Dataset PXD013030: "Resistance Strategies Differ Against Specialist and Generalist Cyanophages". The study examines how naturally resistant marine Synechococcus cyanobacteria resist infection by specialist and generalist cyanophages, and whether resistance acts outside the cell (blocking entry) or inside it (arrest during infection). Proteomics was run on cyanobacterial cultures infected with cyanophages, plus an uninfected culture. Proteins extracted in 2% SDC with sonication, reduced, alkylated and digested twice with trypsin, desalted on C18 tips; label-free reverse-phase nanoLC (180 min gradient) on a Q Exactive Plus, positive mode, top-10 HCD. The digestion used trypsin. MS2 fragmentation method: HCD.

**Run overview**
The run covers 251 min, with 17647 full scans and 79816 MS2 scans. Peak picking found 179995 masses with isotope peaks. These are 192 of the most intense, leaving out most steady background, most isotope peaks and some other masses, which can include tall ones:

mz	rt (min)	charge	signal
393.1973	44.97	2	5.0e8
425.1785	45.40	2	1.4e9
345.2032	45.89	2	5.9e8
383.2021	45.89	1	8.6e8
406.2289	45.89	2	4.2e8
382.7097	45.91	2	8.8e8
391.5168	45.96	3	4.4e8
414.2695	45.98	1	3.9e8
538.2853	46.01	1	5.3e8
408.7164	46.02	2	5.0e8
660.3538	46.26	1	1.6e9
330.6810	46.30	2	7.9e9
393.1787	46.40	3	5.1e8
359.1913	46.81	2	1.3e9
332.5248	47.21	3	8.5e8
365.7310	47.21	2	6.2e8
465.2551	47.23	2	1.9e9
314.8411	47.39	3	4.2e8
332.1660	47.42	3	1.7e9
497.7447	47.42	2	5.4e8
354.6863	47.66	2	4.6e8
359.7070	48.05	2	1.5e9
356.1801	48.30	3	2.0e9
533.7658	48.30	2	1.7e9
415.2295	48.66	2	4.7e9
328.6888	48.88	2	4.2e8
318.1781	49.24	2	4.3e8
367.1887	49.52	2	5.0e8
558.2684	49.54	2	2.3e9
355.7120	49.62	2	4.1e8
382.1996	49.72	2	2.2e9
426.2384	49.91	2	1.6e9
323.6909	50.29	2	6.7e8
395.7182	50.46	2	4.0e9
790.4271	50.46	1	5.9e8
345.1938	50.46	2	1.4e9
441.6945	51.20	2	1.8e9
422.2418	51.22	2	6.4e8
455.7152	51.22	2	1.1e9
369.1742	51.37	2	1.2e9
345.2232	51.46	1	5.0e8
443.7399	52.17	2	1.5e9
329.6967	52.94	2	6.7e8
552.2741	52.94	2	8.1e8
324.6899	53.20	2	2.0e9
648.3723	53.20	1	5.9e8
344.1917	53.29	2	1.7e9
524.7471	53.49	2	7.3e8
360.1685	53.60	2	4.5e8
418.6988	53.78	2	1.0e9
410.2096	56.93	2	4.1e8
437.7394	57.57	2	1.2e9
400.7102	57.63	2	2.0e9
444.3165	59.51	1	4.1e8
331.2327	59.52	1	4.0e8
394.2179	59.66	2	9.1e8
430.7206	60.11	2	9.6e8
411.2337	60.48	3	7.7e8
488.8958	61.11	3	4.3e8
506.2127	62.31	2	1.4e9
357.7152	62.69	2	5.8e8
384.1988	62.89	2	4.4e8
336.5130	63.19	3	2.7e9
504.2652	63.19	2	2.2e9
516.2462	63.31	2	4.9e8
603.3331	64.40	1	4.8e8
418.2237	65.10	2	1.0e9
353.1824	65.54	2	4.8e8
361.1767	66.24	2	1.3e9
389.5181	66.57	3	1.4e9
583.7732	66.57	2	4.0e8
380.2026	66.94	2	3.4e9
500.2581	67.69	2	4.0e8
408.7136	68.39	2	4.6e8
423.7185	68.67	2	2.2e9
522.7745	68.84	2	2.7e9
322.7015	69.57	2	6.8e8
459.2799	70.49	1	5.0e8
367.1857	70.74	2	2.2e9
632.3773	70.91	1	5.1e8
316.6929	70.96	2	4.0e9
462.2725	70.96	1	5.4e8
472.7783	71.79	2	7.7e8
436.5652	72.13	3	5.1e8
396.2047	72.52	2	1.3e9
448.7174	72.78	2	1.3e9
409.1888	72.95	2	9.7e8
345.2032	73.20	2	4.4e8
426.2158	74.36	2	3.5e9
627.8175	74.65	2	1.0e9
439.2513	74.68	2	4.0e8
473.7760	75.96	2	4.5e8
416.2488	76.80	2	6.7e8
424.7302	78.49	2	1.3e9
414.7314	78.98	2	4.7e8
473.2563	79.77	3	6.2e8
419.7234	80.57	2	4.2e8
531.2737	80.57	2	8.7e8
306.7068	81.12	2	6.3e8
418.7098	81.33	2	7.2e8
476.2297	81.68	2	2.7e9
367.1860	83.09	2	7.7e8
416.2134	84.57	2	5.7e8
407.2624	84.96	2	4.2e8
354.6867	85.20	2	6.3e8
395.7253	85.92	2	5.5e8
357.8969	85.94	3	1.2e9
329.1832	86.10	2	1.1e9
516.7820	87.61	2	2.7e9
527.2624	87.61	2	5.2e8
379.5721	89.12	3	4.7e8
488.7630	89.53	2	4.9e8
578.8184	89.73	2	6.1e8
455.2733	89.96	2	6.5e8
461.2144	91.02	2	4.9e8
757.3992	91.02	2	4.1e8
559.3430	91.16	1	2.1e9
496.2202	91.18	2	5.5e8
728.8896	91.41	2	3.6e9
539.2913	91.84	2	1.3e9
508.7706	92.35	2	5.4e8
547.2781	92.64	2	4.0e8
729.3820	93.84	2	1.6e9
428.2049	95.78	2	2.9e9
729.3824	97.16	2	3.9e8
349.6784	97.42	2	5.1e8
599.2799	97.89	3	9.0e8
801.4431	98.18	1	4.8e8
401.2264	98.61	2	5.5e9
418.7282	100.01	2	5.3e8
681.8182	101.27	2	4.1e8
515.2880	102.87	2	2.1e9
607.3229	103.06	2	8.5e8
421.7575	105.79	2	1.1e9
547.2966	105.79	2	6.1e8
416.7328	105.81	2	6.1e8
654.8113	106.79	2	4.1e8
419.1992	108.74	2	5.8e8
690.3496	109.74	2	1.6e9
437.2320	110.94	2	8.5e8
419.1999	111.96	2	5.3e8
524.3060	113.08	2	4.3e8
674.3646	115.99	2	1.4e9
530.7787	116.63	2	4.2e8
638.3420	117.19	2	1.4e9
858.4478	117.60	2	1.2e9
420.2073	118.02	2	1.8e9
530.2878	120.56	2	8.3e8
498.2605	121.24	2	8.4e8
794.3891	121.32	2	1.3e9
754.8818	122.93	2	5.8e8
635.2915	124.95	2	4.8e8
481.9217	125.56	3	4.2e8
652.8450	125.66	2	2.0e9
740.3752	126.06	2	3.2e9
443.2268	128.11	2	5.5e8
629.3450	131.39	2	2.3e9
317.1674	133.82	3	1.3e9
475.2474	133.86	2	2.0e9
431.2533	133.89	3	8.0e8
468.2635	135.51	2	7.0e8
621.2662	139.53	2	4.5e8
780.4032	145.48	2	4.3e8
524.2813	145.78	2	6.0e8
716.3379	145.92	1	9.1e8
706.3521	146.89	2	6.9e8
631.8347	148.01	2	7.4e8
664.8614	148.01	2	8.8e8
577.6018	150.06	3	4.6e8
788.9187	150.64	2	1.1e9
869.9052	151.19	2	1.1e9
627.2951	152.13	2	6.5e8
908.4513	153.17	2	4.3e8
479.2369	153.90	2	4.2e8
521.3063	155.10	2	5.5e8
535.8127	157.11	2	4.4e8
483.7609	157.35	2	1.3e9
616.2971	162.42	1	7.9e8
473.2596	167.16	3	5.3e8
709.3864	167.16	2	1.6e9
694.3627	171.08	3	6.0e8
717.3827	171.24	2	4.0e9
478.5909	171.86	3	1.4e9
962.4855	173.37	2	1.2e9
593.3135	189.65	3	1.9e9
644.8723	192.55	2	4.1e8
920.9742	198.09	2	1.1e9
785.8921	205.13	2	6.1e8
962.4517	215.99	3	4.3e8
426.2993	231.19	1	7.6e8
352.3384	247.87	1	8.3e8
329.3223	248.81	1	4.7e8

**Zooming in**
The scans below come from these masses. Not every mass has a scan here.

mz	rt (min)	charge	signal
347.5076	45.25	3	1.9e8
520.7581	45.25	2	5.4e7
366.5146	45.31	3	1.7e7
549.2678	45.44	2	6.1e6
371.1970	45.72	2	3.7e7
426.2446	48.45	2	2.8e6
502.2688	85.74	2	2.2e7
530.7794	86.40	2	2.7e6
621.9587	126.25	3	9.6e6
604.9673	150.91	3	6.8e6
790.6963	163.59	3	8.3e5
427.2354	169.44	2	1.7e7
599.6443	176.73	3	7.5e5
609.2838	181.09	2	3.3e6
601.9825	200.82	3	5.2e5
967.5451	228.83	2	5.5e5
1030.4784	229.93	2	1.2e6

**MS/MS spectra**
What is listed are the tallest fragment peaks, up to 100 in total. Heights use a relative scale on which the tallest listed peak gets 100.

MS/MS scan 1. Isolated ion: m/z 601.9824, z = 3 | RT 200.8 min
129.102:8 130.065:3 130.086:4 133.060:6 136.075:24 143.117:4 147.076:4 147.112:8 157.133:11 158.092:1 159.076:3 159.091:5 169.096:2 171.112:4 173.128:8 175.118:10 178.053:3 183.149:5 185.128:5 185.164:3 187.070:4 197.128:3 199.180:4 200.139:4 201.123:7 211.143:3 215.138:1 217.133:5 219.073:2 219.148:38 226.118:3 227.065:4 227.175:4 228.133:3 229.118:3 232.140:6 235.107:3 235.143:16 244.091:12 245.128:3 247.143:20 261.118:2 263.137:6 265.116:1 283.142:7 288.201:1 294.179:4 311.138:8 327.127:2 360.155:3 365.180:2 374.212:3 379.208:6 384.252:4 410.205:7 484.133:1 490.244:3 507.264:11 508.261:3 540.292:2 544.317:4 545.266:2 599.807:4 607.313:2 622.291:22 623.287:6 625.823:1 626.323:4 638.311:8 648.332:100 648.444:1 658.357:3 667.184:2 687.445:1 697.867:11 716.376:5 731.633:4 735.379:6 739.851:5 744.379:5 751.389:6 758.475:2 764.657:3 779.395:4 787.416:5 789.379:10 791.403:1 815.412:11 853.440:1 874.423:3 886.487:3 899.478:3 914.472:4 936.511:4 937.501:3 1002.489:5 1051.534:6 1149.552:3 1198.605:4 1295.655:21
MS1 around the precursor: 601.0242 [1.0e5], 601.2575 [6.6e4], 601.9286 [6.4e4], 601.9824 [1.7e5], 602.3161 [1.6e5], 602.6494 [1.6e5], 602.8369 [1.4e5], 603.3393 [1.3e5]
Labelled peaks: 648.332 y10^2; 219.148 a2; 136.075 immonium Y; 1295.655 y10; 247.143 b2; 235.143 YV-CO internal; 697.867 y11^2; 311.138 FY internal; 173.128 LS-CO internal; 129.102 y1-H2O; 638.311 y5; 147.112 y1; 410.205 b3; 283.142 FY-CO internal; 201.123 LS internal; 735.379 b6-H2O; 1051.534 y8; 751.389 y6; 263.137 YV internal; 217.133 PF-CO internal; 130.086 y1-NH3; 1198.605 y9; 936.511 y7; 294.179 y2; 599.807 y9^2; 779.395 y12^2; 245.128 PF internal; 197.128 VP internal; 658.357 PFDK[+57.0215]L internal; 360.155 PFD internal; 545.266 PFDK[+57.0215] internal
Peptide: VFYVPFDK[+57.0215]LSEQFK
Reliability: 90%
Next best: none

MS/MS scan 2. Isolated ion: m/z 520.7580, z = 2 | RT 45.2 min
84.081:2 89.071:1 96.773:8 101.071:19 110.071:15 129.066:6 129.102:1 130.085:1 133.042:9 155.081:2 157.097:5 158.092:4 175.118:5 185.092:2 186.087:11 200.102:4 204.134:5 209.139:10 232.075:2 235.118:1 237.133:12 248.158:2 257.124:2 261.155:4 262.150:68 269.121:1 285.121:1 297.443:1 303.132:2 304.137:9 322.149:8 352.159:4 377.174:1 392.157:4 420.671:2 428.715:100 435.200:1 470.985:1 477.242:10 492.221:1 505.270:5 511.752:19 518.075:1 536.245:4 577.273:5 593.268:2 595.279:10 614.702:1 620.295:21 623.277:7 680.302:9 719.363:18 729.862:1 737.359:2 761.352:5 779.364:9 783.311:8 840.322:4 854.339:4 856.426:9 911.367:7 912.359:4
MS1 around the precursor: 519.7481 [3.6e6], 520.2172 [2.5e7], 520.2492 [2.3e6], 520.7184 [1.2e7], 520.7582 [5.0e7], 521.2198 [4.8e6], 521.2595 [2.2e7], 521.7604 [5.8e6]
Labelled peaks: 428.715 y7^2; 262.150 y2; 620.295 y5; 511.752 p-H2O^2; 719.363 y6; 110.071 immonium H; 237.133 HV internal; 209.139 HV-CO internal; 477.242 y8^2; 779.364 b7; 304.137 b3-H2O; 856.426 y7; 322.149 b3; 157.097 a2; 761.352 b7-H2O; 175.118 y1; 505.270 y4; 158.092 y1-NH3; 352.159 HVD internal; 536.245 b5; 185.092 b2; 84.081 immonium K-NH3; 377.174 y3; 235.118 PH internal
Peptide: SPHVDKDSR
Reliability: 99%
Next best: none

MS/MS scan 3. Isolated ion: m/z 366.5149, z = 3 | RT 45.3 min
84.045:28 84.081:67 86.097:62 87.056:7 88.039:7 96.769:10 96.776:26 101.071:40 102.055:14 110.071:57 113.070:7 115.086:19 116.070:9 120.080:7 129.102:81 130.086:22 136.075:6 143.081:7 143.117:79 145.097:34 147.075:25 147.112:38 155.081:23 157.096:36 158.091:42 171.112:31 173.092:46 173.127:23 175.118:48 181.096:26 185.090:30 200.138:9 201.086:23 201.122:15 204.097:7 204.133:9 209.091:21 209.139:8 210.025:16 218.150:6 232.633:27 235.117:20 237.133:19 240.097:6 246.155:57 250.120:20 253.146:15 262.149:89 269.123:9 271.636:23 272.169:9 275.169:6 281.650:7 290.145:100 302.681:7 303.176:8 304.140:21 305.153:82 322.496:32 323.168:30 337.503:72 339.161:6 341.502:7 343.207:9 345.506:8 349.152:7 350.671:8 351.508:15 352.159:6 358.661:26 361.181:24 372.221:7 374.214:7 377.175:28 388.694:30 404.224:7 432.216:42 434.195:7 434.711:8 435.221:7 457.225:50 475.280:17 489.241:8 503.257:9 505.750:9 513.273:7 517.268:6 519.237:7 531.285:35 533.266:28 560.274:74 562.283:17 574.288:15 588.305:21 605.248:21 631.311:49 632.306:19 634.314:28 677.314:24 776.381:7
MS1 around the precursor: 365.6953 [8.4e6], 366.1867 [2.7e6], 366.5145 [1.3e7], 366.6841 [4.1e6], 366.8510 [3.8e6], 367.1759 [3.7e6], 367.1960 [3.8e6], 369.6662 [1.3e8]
Relative to scan 2, this peptide measures about 57.02 Da heavier. Recurring here: that scan's b2, y1, y2 and y3. Shifted by that mass, divided by the ion's charge: that scan's y4 to 562.283, y5 to 677.314, y6 to 776.381, y7^2 to 457.225, y8^2 to 505.750.
Labelled peaks: 262.149 y2; 305.153 y7^3; 337.503 y8^3; 110.071 immonium H; 457.225 y7^2; 175.118 y1; 158.091 y1-NH3; 157.096 a2; 388.694 y6^2; 185.090 b2; 377.175 y3; 361.181 b6^2; 677.314 y5; 304.140 b3-H2O; 562.283 y4; 505.750 y8^2; 88.039 immonium D; 281.650 y4^2; 776.381 y6; 352.159 HVD internal; 339.161 y5^2
Peptide: SPHVDK[+57.0215]DSR
Reliability: 70%
Next best: SPHVDKD[+57.0215]SR, probability 5%

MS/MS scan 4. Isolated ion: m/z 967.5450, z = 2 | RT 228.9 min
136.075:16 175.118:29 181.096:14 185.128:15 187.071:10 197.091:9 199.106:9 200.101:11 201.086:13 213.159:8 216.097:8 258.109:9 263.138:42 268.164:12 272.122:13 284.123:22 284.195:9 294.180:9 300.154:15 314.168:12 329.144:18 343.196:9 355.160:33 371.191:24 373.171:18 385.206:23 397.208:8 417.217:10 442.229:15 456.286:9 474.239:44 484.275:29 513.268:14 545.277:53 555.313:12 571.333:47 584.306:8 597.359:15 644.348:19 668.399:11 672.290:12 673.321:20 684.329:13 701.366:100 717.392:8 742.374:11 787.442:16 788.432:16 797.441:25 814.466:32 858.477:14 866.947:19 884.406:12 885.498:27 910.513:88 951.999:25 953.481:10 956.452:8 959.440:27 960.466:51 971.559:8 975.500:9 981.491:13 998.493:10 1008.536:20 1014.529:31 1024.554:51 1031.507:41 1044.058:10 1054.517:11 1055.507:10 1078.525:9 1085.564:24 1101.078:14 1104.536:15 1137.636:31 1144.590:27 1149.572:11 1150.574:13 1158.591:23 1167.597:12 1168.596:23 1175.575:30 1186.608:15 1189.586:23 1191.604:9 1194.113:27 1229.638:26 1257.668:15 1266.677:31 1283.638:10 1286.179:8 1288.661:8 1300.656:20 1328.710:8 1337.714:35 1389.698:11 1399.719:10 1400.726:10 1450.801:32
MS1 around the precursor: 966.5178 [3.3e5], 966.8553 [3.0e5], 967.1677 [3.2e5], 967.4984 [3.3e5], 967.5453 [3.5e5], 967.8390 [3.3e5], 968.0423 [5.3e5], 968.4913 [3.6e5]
Labelled peaks: 910.513 b9; 1024.554 b10; 571.333 y4; 1337.714 y11; 1450.801 y12; 1266.677 y10; 1137.636 y9; 175.118 y1; 484.275 b5; 797.441 b8; 371.191 AEAV internal; 385.206 b4; 300.154 EAV internal; 185.128 b2; 597.359 b6; 272.122 AEA internal; 314.168 b3; 668.399 b7; 284.195 AVL internal; 717.392 y12-NH3^2
Peptide: IAEAVLAELNPELPIWR
Reliability: 99%
Next best: none

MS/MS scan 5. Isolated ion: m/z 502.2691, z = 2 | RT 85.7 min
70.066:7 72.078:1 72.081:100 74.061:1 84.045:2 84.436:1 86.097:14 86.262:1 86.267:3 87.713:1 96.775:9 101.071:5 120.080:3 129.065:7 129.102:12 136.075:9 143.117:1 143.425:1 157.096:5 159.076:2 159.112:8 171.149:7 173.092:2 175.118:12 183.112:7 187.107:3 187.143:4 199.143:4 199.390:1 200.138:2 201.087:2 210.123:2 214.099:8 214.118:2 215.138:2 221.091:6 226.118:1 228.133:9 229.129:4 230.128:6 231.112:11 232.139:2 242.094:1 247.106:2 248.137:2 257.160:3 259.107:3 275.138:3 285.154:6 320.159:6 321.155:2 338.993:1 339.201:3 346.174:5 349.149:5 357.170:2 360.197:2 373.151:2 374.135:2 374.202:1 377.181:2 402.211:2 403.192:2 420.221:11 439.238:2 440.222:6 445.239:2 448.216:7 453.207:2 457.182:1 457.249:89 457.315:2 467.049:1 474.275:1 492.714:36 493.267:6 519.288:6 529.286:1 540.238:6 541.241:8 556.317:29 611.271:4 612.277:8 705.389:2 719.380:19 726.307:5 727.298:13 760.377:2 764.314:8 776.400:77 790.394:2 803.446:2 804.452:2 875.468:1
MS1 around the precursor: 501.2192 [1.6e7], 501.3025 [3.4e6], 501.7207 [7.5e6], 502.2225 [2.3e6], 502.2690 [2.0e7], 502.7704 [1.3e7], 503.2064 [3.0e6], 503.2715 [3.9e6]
Labelled peaks: 72.081 immonium V; 457.249 y4; 776.400 y7; 556.317 y5; 719.380 y6; 175.118 y1; 129.102 GV-CO internal; 420.221 a5; 136.075 immonium Y; 228.133 b3; 448.216 b5; 70.066 immonium P; 129.065 b2; 320.159 VGY internal; 221.091 GY internal; 285.154 b4; 440.222 y4-NH3; 493.267 p-H2O^2; 101.071 a2; 157.096 GV internal; 257.160 a4; 439.238 y4-H2O; 360.197 y3; 214.118 GVG internal; 210.123 b3-H2O; 84.045 immonium Q-NH3; 377.181 GVGY internal; 200.138 a3; 232.139 y2; 875.468 y8; 226.118 PQ internal
Peptide: AGVGYVPQGR
Reliability: 99%
Next best: none

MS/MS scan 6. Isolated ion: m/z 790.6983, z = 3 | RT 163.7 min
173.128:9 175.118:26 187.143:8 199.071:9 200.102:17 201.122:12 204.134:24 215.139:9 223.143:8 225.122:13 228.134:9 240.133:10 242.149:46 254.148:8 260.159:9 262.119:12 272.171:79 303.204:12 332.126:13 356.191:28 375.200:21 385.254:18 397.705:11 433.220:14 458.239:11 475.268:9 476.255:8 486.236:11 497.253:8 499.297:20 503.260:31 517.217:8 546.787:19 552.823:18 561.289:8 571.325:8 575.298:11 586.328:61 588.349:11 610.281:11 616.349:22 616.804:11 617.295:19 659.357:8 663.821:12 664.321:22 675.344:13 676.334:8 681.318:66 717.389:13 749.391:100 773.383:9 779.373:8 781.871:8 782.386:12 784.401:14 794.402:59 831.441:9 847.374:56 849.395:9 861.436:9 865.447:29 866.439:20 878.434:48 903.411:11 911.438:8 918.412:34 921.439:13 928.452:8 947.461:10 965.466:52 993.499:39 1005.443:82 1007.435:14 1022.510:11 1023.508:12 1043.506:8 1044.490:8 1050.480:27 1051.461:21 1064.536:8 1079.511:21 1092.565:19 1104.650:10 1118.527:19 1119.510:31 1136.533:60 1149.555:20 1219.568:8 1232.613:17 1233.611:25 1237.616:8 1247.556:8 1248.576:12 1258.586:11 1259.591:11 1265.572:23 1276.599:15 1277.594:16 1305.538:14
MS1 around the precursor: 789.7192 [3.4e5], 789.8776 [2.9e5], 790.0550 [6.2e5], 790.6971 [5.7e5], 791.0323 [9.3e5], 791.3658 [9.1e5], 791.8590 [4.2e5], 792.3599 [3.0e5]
Labelled peaks: 749.391 y6; 272.171 y2; 586.328 y5; 1136.533 y10; 965.466 y8; 878.434 y7; 242.149 b2; 503.260 b4; 1119.510 y10-NH3; 356.191 b3; 175.118 y1; 1265.572 y11; 616.349 b5; 1079.511 y9; 375.200 y6^2; 499.297 y4; 1118.527 y10-H2O; 385.254 y3; 717.389 b6; 225.122 b2-NH3; 588.349 a5; 486.236 b4-NH3; 947.461 y8-H2O; 831.441 b7; 475.268 a4; 1247.556 y11-H2O; 928.452 b8-NH3
Peptide: LQNFLTNNC[+57.0215]EGNSEYSNLPR
Reliability: 99%
Next best: none

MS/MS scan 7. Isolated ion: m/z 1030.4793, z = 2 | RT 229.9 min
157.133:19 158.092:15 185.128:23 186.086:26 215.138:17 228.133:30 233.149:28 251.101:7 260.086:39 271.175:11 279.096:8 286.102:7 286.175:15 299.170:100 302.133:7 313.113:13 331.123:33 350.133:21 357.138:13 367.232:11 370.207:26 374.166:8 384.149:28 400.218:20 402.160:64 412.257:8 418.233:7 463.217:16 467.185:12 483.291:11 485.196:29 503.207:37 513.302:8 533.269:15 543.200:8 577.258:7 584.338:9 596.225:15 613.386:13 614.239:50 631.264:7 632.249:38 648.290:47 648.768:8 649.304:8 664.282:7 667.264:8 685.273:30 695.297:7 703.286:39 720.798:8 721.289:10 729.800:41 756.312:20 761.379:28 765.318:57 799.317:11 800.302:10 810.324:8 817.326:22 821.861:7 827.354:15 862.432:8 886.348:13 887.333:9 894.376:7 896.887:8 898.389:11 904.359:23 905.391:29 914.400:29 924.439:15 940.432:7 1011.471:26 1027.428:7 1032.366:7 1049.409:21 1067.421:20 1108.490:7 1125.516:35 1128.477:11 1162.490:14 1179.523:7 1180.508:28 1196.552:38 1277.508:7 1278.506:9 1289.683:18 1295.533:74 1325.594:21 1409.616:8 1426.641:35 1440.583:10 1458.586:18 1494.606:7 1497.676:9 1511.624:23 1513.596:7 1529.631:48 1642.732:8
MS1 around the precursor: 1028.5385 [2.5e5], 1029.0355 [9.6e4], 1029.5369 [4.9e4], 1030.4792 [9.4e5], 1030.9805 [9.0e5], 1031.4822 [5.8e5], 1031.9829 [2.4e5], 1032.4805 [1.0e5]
Labelled peaks: 299.170 AIN internal; 1295.533 b13; 402.160 b5; 614.239 b7-H2O; 1529.631 b15; 703.286 b8; 260.086 b3; 632.249 b7; 503.207 b6; 331.123 b4; 228.133 IN internal; 685.273 b8-H2O; 485.196 b6-H2O; 384.149 b5-H2O; 233.149 y2; 1180.508 b12; 186.086 AN internal; 370.207 AINA internal; 1511.624 b15-H2O; 904.359 b10; 185.128 AI internal; 817.326 b9; 350.133 DYA internal; 1049.409 b11-H2O; 1067.421 b11; 400.218 y4-H2O; 157.133 AI-CO internal; 1458.586 b14; 215.138 y2-H2O; 463.217 IDYA internal; 286.175 y3-H2O; 158.092 AN-CO internal; 1162.490 b12-H2O; 886.348 b10-H2O; 313.113 b4-H2O; 799.317 b9-H2O; 800.302 b9-NH3; 1440.583 b14-H2O; 584.338 y6-H2O; 887.333 b10-NH3; 1278.506 b13-NH3; 374.166 a5; 513.302 y5-H2O; 862.432 y8-H2O; 279.096 DY internal; 412.257 INAL internal; 251.101 SY internal; 302.133 ATE internal
Peptide: SGDAATEANSYIDYAINALT
Reliability: 99%
Next best: none

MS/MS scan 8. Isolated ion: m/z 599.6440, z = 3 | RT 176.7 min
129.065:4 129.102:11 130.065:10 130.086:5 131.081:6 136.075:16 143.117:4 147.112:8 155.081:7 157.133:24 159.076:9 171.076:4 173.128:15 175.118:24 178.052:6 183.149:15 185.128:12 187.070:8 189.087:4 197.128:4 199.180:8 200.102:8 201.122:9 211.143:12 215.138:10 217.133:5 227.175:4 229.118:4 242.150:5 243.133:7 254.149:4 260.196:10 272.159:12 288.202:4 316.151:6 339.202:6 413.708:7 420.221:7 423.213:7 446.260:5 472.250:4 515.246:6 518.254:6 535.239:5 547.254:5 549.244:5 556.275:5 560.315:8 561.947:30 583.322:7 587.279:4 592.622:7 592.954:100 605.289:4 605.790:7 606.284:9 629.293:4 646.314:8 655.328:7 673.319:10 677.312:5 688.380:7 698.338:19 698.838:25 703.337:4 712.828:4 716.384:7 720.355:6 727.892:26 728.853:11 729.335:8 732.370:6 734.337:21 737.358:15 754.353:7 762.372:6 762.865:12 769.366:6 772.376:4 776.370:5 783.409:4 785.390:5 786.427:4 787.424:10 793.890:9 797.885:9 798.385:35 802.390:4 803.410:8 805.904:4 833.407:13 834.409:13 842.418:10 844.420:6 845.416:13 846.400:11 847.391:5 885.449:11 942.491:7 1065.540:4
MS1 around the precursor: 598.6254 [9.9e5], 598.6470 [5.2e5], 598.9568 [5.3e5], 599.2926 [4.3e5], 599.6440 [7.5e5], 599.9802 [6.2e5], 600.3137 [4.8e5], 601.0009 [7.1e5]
Labelled peaks: 561.947 y15^3; 698.338 y6; 183.149 a2; 737.358 y13^2; 845.416 y7; 833.407 y15-H2O^2; 211.143 b2; 129.102 y1-H2O; 260.196 y2; 673.319 y12^2; 842.418 y15^2; 793.890 y14^2; 147.112 y1; 423.213 y7^2; 583.322 y5; 769.366 b14^2; 785.390 y14-NH3^2; 446.260 y4; 130.086 y1-NH3
Peptide: IPLQSLDNAFDHGELK
Reliability: 99%
Next best: none

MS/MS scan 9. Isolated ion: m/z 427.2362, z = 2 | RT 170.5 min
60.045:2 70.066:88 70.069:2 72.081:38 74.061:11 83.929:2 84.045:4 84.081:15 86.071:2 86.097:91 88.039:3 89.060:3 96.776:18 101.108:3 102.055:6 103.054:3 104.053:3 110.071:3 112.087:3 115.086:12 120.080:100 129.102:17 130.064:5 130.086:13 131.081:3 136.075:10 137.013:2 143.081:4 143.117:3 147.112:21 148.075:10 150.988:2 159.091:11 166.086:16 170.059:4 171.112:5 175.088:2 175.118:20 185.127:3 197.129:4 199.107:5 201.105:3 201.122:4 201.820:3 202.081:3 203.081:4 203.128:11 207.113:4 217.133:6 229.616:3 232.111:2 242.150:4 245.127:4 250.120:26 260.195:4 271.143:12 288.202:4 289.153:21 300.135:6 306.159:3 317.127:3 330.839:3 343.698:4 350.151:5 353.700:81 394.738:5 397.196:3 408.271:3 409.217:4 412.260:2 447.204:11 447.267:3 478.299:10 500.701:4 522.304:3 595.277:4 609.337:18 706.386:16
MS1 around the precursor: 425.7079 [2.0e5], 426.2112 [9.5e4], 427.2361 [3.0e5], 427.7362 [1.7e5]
Labelled peaks: 120.080 immonium F; 86.097 immonium L/I; 70.066 immonium P; 353.700 y6^2; 147.112 y1; 609.337 y5; 129.102 y1-H2O; 706.386 y6; 84.081 immonium K-NH3; 130.086 y1-NH3; 447.204 b4; 478.299 y4; 217.133 a2; 300.135 PMA internal; 350.151 MAF internal; 260.195 y2; 245.127 b2; 104.053 immonium M; 101.108 immonium K
Peptide: FPMAFIK
Reliability: 99%
Next best: none

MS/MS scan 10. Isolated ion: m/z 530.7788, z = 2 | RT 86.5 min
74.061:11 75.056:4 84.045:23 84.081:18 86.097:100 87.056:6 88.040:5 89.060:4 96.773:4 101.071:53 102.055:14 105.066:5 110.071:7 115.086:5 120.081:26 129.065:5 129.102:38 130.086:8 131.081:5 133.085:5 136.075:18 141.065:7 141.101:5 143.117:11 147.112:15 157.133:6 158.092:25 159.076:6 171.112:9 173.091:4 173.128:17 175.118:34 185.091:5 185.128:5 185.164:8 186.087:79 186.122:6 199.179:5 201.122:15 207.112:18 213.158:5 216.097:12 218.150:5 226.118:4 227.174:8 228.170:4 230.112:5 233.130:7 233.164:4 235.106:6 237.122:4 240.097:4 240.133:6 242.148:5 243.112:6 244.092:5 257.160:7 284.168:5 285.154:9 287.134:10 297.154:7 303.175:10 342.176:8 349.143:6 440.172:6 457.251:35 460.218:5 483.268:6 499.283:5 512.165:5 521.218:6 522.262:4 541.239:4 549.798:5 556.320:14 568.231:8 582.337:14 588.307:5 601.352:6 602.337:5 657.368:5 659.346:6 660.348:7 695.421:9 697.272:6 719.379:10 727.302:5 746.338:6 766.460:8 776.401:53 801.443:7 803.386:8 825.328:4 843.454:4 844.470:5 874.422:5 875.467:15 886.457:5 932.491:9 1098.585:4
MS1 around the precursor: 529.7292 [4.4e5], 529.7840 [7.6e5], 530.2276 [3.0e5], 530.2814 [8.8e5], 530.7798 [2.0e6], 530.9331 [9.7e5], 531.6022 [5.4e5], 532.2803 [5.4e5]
Compared with scan 5, the neutral mass is about 57.02 Da heavier. The peaks in common include scan 5's y1, y4, y5, y6, y7 and y8. Shifted by that mass: scan 5's b2 to 186.087, b3 to 285.154, b4 to 342.176.
Labelled peaks: 186.087 b2; 776.401 y7; 101.071 a1; 457.251 y4; 175.118 y1; 158.092 a2; 84.045 immonium Q-NH3; 136.075 immonium Y; 875.467 y8; 556.320 y5; 719.379 y6; 932.491 y9; 285.154 b3; 342.176 b4; 257.160 a3; 129.065 b1; 522.262 p-NH3^2
Peptide: [+57.0215]-AGVGYVPQGR
Reliability: 85%
Next best: none

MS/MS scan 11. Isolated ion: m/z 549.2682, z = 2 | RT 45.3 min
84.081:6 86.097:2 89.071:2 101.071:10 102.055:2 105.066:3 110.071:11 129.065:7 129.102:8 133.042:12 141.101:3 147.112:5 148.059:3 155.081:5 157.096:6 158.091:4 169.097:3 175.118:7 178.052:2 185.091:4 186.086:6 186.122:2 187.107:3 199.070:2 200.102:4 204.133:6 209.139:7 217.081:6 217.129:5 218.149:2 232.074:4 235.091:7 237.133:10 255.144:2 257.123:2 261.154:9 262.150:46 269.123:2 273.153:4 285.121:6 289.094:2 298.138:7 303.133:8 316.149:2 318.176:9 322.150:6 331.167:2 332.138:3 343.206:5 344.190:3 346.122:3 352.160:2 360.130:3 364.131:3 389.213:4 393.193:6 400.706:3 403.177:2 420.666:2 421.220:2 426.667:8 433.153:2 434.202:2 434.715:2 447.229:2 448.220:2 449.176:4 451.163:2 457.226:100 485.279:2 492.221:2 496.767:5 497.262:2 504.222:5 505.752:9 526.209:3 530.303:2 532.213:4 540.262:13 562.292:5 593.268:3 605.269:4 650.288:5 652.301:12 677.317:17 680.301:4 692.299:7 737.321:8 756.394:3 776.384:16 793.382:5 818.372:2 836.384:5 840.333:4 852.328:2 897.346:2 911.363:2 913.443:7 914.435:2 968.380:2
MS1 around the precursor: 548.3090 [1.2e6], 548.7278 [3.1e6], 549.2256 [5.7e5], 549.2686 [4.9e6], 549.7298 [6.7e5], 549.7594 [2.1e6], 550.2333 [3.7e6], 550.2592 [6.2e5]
Labelled peaks: 457.226 y7^2; 262.150 y2; 677.317 y5; 776.384 y6; 540.262 p-H2O^2; 110.071 immonium H; 237.133 HV internal; 505.752 y8^2; 209.139 HV-CO internal; 175.118 y1; 913.443 y7; 157.096 a2; 84.081 immonium K-NH3; 322.150 b3; 836.384 b7; 562.292 y4; 185.091 b2; 158.091 y1-NH3; 421.220 b4; 352.160 HVD internal; 448.220 y7-H2O^2; 434.202 y3; 818.372 b7-H2O
Peptide: SPHVDKD[+57.0215]SR
Reliability: 40%
Next best: SPHVDK[+57.0215]DSR, probability 35%

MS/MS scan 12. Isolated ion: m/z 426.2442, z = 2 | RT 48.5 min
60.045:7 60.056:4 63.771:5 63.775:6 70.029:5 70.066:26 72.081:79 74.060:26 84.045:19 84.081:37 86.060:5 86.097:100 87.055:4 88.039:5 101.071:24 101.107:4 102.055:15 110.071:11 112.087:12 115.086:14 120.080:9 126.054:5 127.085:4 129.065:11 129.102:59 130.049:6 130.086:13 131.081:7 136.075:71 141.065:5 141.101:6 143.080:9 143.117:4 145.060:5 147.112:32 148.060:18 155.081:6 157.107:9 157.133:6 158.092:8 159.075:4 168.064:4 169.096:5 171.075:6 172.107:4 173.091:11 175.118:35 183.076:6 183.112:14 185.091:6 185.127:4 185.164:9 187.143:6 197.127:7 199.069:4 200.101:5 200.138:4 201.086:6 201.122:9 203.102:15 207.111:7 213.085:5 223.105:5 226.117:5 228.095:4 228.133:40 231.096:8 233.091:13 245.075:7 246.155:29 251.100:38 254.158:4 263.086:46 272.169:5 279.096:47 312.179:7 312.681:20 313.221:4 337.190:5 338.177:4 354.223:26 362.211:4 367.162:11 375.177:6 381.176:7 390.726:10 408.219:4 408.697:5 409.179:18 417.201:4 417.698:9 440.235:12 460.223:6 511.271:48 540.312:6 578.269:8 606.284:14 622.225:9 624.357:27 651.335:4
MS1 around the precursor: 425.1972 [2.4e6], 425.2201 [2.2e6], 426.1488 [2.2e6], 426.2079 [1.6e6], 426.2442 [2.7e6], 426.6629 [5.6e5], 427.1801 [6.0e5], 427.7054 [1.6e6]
Labelled peaks: 86.097 immonium L/I; 72.081 immonium V; 511.271 y4; 228.133 b3; 175.118 y1; 624.357 y5; 101.071 a2; 312.681 y5^2; 84.045 immonium Q-NH3; 440.235 y3; 112.087 immonium R-NH3; 110.071 immonium H; 129.065 b2; 390.726 y7^2; 157.107 y1-H2O; 158.092 y1-NH3; 312.179 y2; 540.312 b6; 362.211 y6^2; 200.138 a3
Peptide: AGVIAQHR
Reliability: 99%
Next best: none

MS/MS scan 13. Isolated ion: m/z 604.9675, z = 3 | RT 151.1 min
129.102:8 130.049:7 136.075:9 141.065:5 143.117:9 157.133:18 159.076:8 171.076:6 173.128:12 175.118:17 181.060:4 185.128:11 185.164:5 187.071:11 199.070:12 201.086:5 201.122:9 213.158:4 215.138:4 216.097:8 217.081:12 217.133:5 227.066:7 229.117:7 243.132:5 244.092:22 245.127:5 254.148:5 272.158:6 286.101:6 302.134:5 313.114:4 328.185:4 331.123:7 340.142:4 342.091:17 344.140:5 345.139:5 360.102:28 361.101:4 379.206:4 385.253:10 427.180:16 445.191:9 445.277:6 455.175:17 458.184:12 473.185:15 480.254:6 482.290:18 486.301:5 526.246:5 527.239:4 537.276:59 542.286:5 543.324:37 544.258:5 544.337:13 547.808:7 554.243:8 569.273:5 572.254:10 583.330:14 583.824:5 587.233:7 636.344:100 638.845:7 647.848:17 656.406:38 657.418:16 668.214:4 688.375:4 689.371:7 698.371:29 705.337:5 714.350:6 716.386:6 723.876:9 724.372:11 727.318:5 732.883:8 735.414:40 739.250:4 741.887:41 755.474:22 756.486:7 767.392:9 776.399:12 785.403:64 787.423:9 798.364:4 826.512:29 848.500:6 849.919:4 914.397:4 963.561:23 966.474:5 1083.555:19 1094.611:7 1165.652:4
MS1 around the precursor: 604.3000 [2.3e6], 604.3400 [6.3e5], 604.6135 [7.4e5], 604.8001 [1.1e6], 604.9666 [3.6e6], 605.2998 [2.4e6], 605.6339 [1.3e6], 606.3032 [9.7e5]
Labelled peaks: 785.403 y15^2; 741.887 y14^2; 656.406 y6; 543.324 y5; 698.371 y13^2; 826.512 y8; 963.561 y9; 244.092 b3; 755.474 y7; 482.290 y9^2; 175.118 y1; 647.848 y12^2; 583.330 y11^2; 776.399 y15-H2O^2; 385.253 y3; 216.097 a3; 732.883 y14-H2O^2; 331.123 b4; 689.371 y13-H2O^2; 547.808 y10^2; 1094.611 y10; 638.845 y12-H2O^2; 272.158 LGT internal; 486.301 y4; 254.148 LGT-H2O internal; 302.134 TEA internal; 849.919 y16^2; 340.142 AMH internal; 313.114 b4-H2O; 1165.652 y11
Peptide: GGESSTEAMHAVLGTPLR
Reliability: 99%
Next best: none

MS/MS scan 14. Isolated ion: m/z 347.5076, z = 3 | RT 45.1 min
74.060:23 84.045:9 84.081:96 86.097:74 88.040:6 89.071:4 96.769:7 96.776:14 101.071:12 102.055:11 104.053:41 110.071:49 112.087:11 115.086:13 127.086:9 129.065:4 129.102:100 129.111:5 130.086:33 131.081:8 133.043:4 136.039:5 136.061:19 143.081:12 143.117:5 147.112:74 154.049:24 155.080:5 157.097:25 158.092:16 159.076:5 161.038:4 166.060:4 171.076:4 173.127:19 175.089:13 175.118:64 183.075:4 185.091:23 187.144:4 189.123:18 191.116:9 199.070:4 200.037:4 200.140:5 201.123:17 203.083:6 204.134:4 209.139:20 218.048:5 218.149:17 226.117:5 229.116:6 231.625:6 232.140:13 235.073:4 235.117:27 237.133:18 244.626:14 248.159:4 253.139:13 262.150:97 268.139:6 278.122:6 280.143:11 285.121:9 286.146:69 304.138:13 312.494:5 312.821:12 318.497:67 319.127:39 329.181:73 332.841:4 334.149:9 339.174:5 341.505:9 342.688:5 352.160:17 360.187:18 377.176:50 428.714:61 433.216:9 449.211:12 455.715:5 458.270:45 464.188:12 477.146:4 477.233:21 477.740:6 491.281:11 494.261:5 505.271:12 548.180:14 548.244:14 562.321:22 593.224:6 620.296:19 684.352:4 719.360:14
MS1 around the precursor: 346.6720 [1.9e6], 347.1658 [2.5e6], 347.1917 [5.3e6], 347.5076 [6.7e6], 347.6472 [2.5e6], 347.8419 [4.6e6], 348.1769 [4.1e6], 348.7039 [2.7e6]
The same neutral mass as scan 2, in a different charge state and at about the same time. Recurring here: that scan's b2, y1, y2, y3, y4, y5, y6 and y7^2.
Labelled peaks: 262.150 y2; 84.081 immonium K-NH3; 286.146 y7^3; 318.497 y8^3; 175.118 y1; 428.714 y7^2; 377.176 y3; 110.071 immonium H; 157.097 a2; 185.091 b2; 620.296 y5; 360.187 y6^2; 352.160 HVD internal; 158.092 y1-NH3; 719.360 y6; 244.626 y4-NH3^2; 304.138 b3-H2O; 253.139 y4^2; 505.271 y4; 449.211 PHVD internal; 112.087 immonium R-NH3; 341.505 p-H2O^3; 88.040 immonium D; 129.111 immonium R
Peptide: SPHVDKDSR
Reliability: 99%
Next best: none

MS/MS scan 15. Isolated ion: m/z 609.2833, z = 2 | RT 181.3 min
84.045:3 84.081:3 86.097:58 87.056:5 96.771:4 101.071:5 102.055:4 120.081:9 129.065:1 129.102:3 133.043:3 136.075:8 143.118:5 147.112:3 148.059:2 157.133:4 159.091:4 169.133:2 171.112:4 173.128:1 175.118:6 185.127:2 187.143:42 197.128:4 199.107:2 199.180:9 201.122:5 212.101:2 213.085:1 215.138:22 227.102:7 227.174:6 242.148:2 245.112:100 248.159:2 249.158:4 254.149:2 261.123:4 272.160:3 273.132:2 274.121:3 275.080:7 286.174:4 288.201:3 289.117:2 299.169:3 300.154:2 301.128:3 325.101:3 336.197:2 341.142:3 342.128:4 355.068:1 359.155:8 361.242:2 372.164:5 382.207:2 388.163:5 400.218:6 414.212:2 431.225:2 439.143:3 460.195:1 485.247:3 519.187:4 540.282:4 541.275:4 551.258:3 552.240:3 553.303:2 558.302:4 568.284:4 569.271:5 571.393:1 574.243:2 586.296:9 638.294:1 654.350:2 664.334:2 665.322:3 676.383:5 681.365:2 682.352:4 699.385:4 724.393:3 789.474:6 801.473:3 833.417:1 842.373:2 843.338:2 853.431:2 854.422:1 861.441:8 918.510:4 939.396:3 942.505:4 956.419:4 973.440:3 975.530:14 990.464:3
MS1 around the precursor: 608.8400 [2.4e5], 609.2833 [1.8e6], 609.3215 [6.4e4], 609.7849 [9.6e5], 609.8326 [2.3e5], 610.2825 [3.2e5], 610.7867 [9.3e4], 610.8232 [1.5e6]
Labelled peaks: 245.112 y2; 86.097 immonium L/I; 187.143 a2; 215.138 b2; 586.296 b5; 359.155 y3; 227.102 y2-H2O; 275.080 C[+57.0215]N internal; 400.218 b4; 372.164 ANW internal; 87.056 immonium N; 569.271 b5-NH3; 388.163 IC[+57.0215]N internal; 956.419 b8-NH3; 102.055 immonium E; 682.352 b6-NH3; 159.091 immonium W; 699.385 b6; 197.128 b2-H2O; 286.174 b3; 519.187 y4; 342.128 y3-NH3; 558.302 a5; 568.284 b5-H2O; 157.133 LA-CO internal; 301.128 NW internal; 485.247 LANW internal; 84.045 immonium E-H2O; 341.142 y3-H2O; 274.121 IC[+57.0215] internal; 299.169 LAN internal; 133.043 immonium C(cam); 574.243 NWIC[+57.0215] internal; 185.127 LA internal; 148.059 y1; 414.212 NWI internal; 681.365 b6-H2O; 212.101 NP internal; 273.132 NW-CO internal; 382.207 b4-H2O
Peptide: TLANWIC[+57.0215]NPE
Reliability: 99%
Next best: none

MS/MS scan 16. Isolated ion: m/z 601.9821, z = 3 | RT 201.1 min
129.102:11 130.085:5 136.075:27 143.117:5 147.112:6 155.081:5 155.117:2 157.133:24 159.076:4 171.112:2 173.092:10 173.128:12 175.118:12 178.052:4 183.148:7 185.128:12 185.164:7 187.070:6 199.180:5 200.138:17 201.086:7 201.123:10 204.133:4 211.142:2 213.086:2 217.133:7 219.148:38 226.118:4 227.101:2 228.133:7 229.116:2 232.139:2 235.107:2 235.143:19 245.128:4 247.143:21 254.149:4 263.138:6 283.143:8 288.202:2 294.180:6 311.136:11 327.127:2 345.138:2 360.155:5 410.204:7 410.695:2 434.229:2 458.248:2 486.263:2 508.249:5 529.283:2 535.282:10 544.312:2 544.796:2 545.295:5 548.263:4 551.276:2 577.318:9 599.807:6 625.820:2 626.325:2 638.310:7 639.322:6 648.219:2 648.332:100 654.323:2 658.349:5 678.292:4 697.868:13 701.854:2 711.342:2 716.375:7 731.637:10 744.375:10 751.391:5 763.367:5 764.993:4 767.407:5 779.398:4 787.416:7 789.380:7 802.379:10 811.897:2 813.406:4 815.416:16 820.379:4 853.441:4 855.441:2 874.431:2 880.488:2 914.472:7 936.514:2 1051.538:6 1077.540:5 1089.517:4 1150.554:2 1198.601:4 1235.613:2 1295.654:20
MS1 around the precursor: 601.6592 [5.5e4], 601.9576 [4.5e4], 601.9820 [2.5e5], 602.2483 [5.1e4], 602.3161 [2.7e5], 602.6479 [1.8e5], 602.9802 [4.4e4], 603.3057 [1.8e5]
The same precursor as scan 1 and at about the same time. Recurring here: that scan's y7, y8, y9, y9^2, y10, y10^2, y11^2 and y12^2.
Labelled peaks: 648.332 y10^2; 219.148 a2; 136.075 immonium Y; 247.143 b2; 1295.654 y10; 697.868 y11^2; 129.102 y1-H2O; 410.204 b3; 638.310 y5; 1051.538 y8; 294.180 y2; 639.322 y10-H2O^2; 147.112 y1; 599.807 y9^2; 751.391 y6; 130.085 y1-NH3; 360.155 PFD internal; 658.349 PFDK[+57.0215]L internal; 1198.601 y9; 779.398 y12^2; 936.514 y7; 551.276 y4; 327.127 SEQ-H2O internal; 345.138 SEQ internal
Peptide: VFYVPFDK[+57.0215]LSEQFK
Reliability: 85%
Next best: none

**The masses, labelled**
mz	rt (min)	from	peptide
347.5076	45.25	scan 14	SPHVDKDSR
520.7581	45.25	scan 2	SPHVDKDSR
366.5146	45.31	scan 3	SPHVDK[+57.0215]DSR (uncertain)
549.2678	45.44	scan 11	SPHVDKD[+57.0215]SR (only a guess)
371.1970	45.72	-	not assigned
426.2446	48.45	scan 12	AGVIAQHR
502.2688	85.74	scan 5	AGVGYVPQGR
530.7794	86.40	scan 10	[+57.0215]-AGVGYVPQGR
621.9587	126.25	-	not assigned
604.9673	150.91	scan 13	GGESSTEAMHAVLGTPLR
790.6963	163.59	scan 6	LQNFLTNNC[+57.0215]EGNSEYSNLPR
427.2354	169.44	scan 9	FPMAFIK
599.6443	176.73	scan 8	IPLQSLDNAFDHGELK
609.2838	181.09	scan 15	TLANWIC[+57.0215]NPE
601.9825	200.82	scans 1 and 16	VFYVPFDK[+57.0215]LSEQFK
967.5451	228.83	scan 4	IAEAVLAELNPELPIWR
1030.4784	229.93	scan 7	SGDAATEANSYIDYAINALT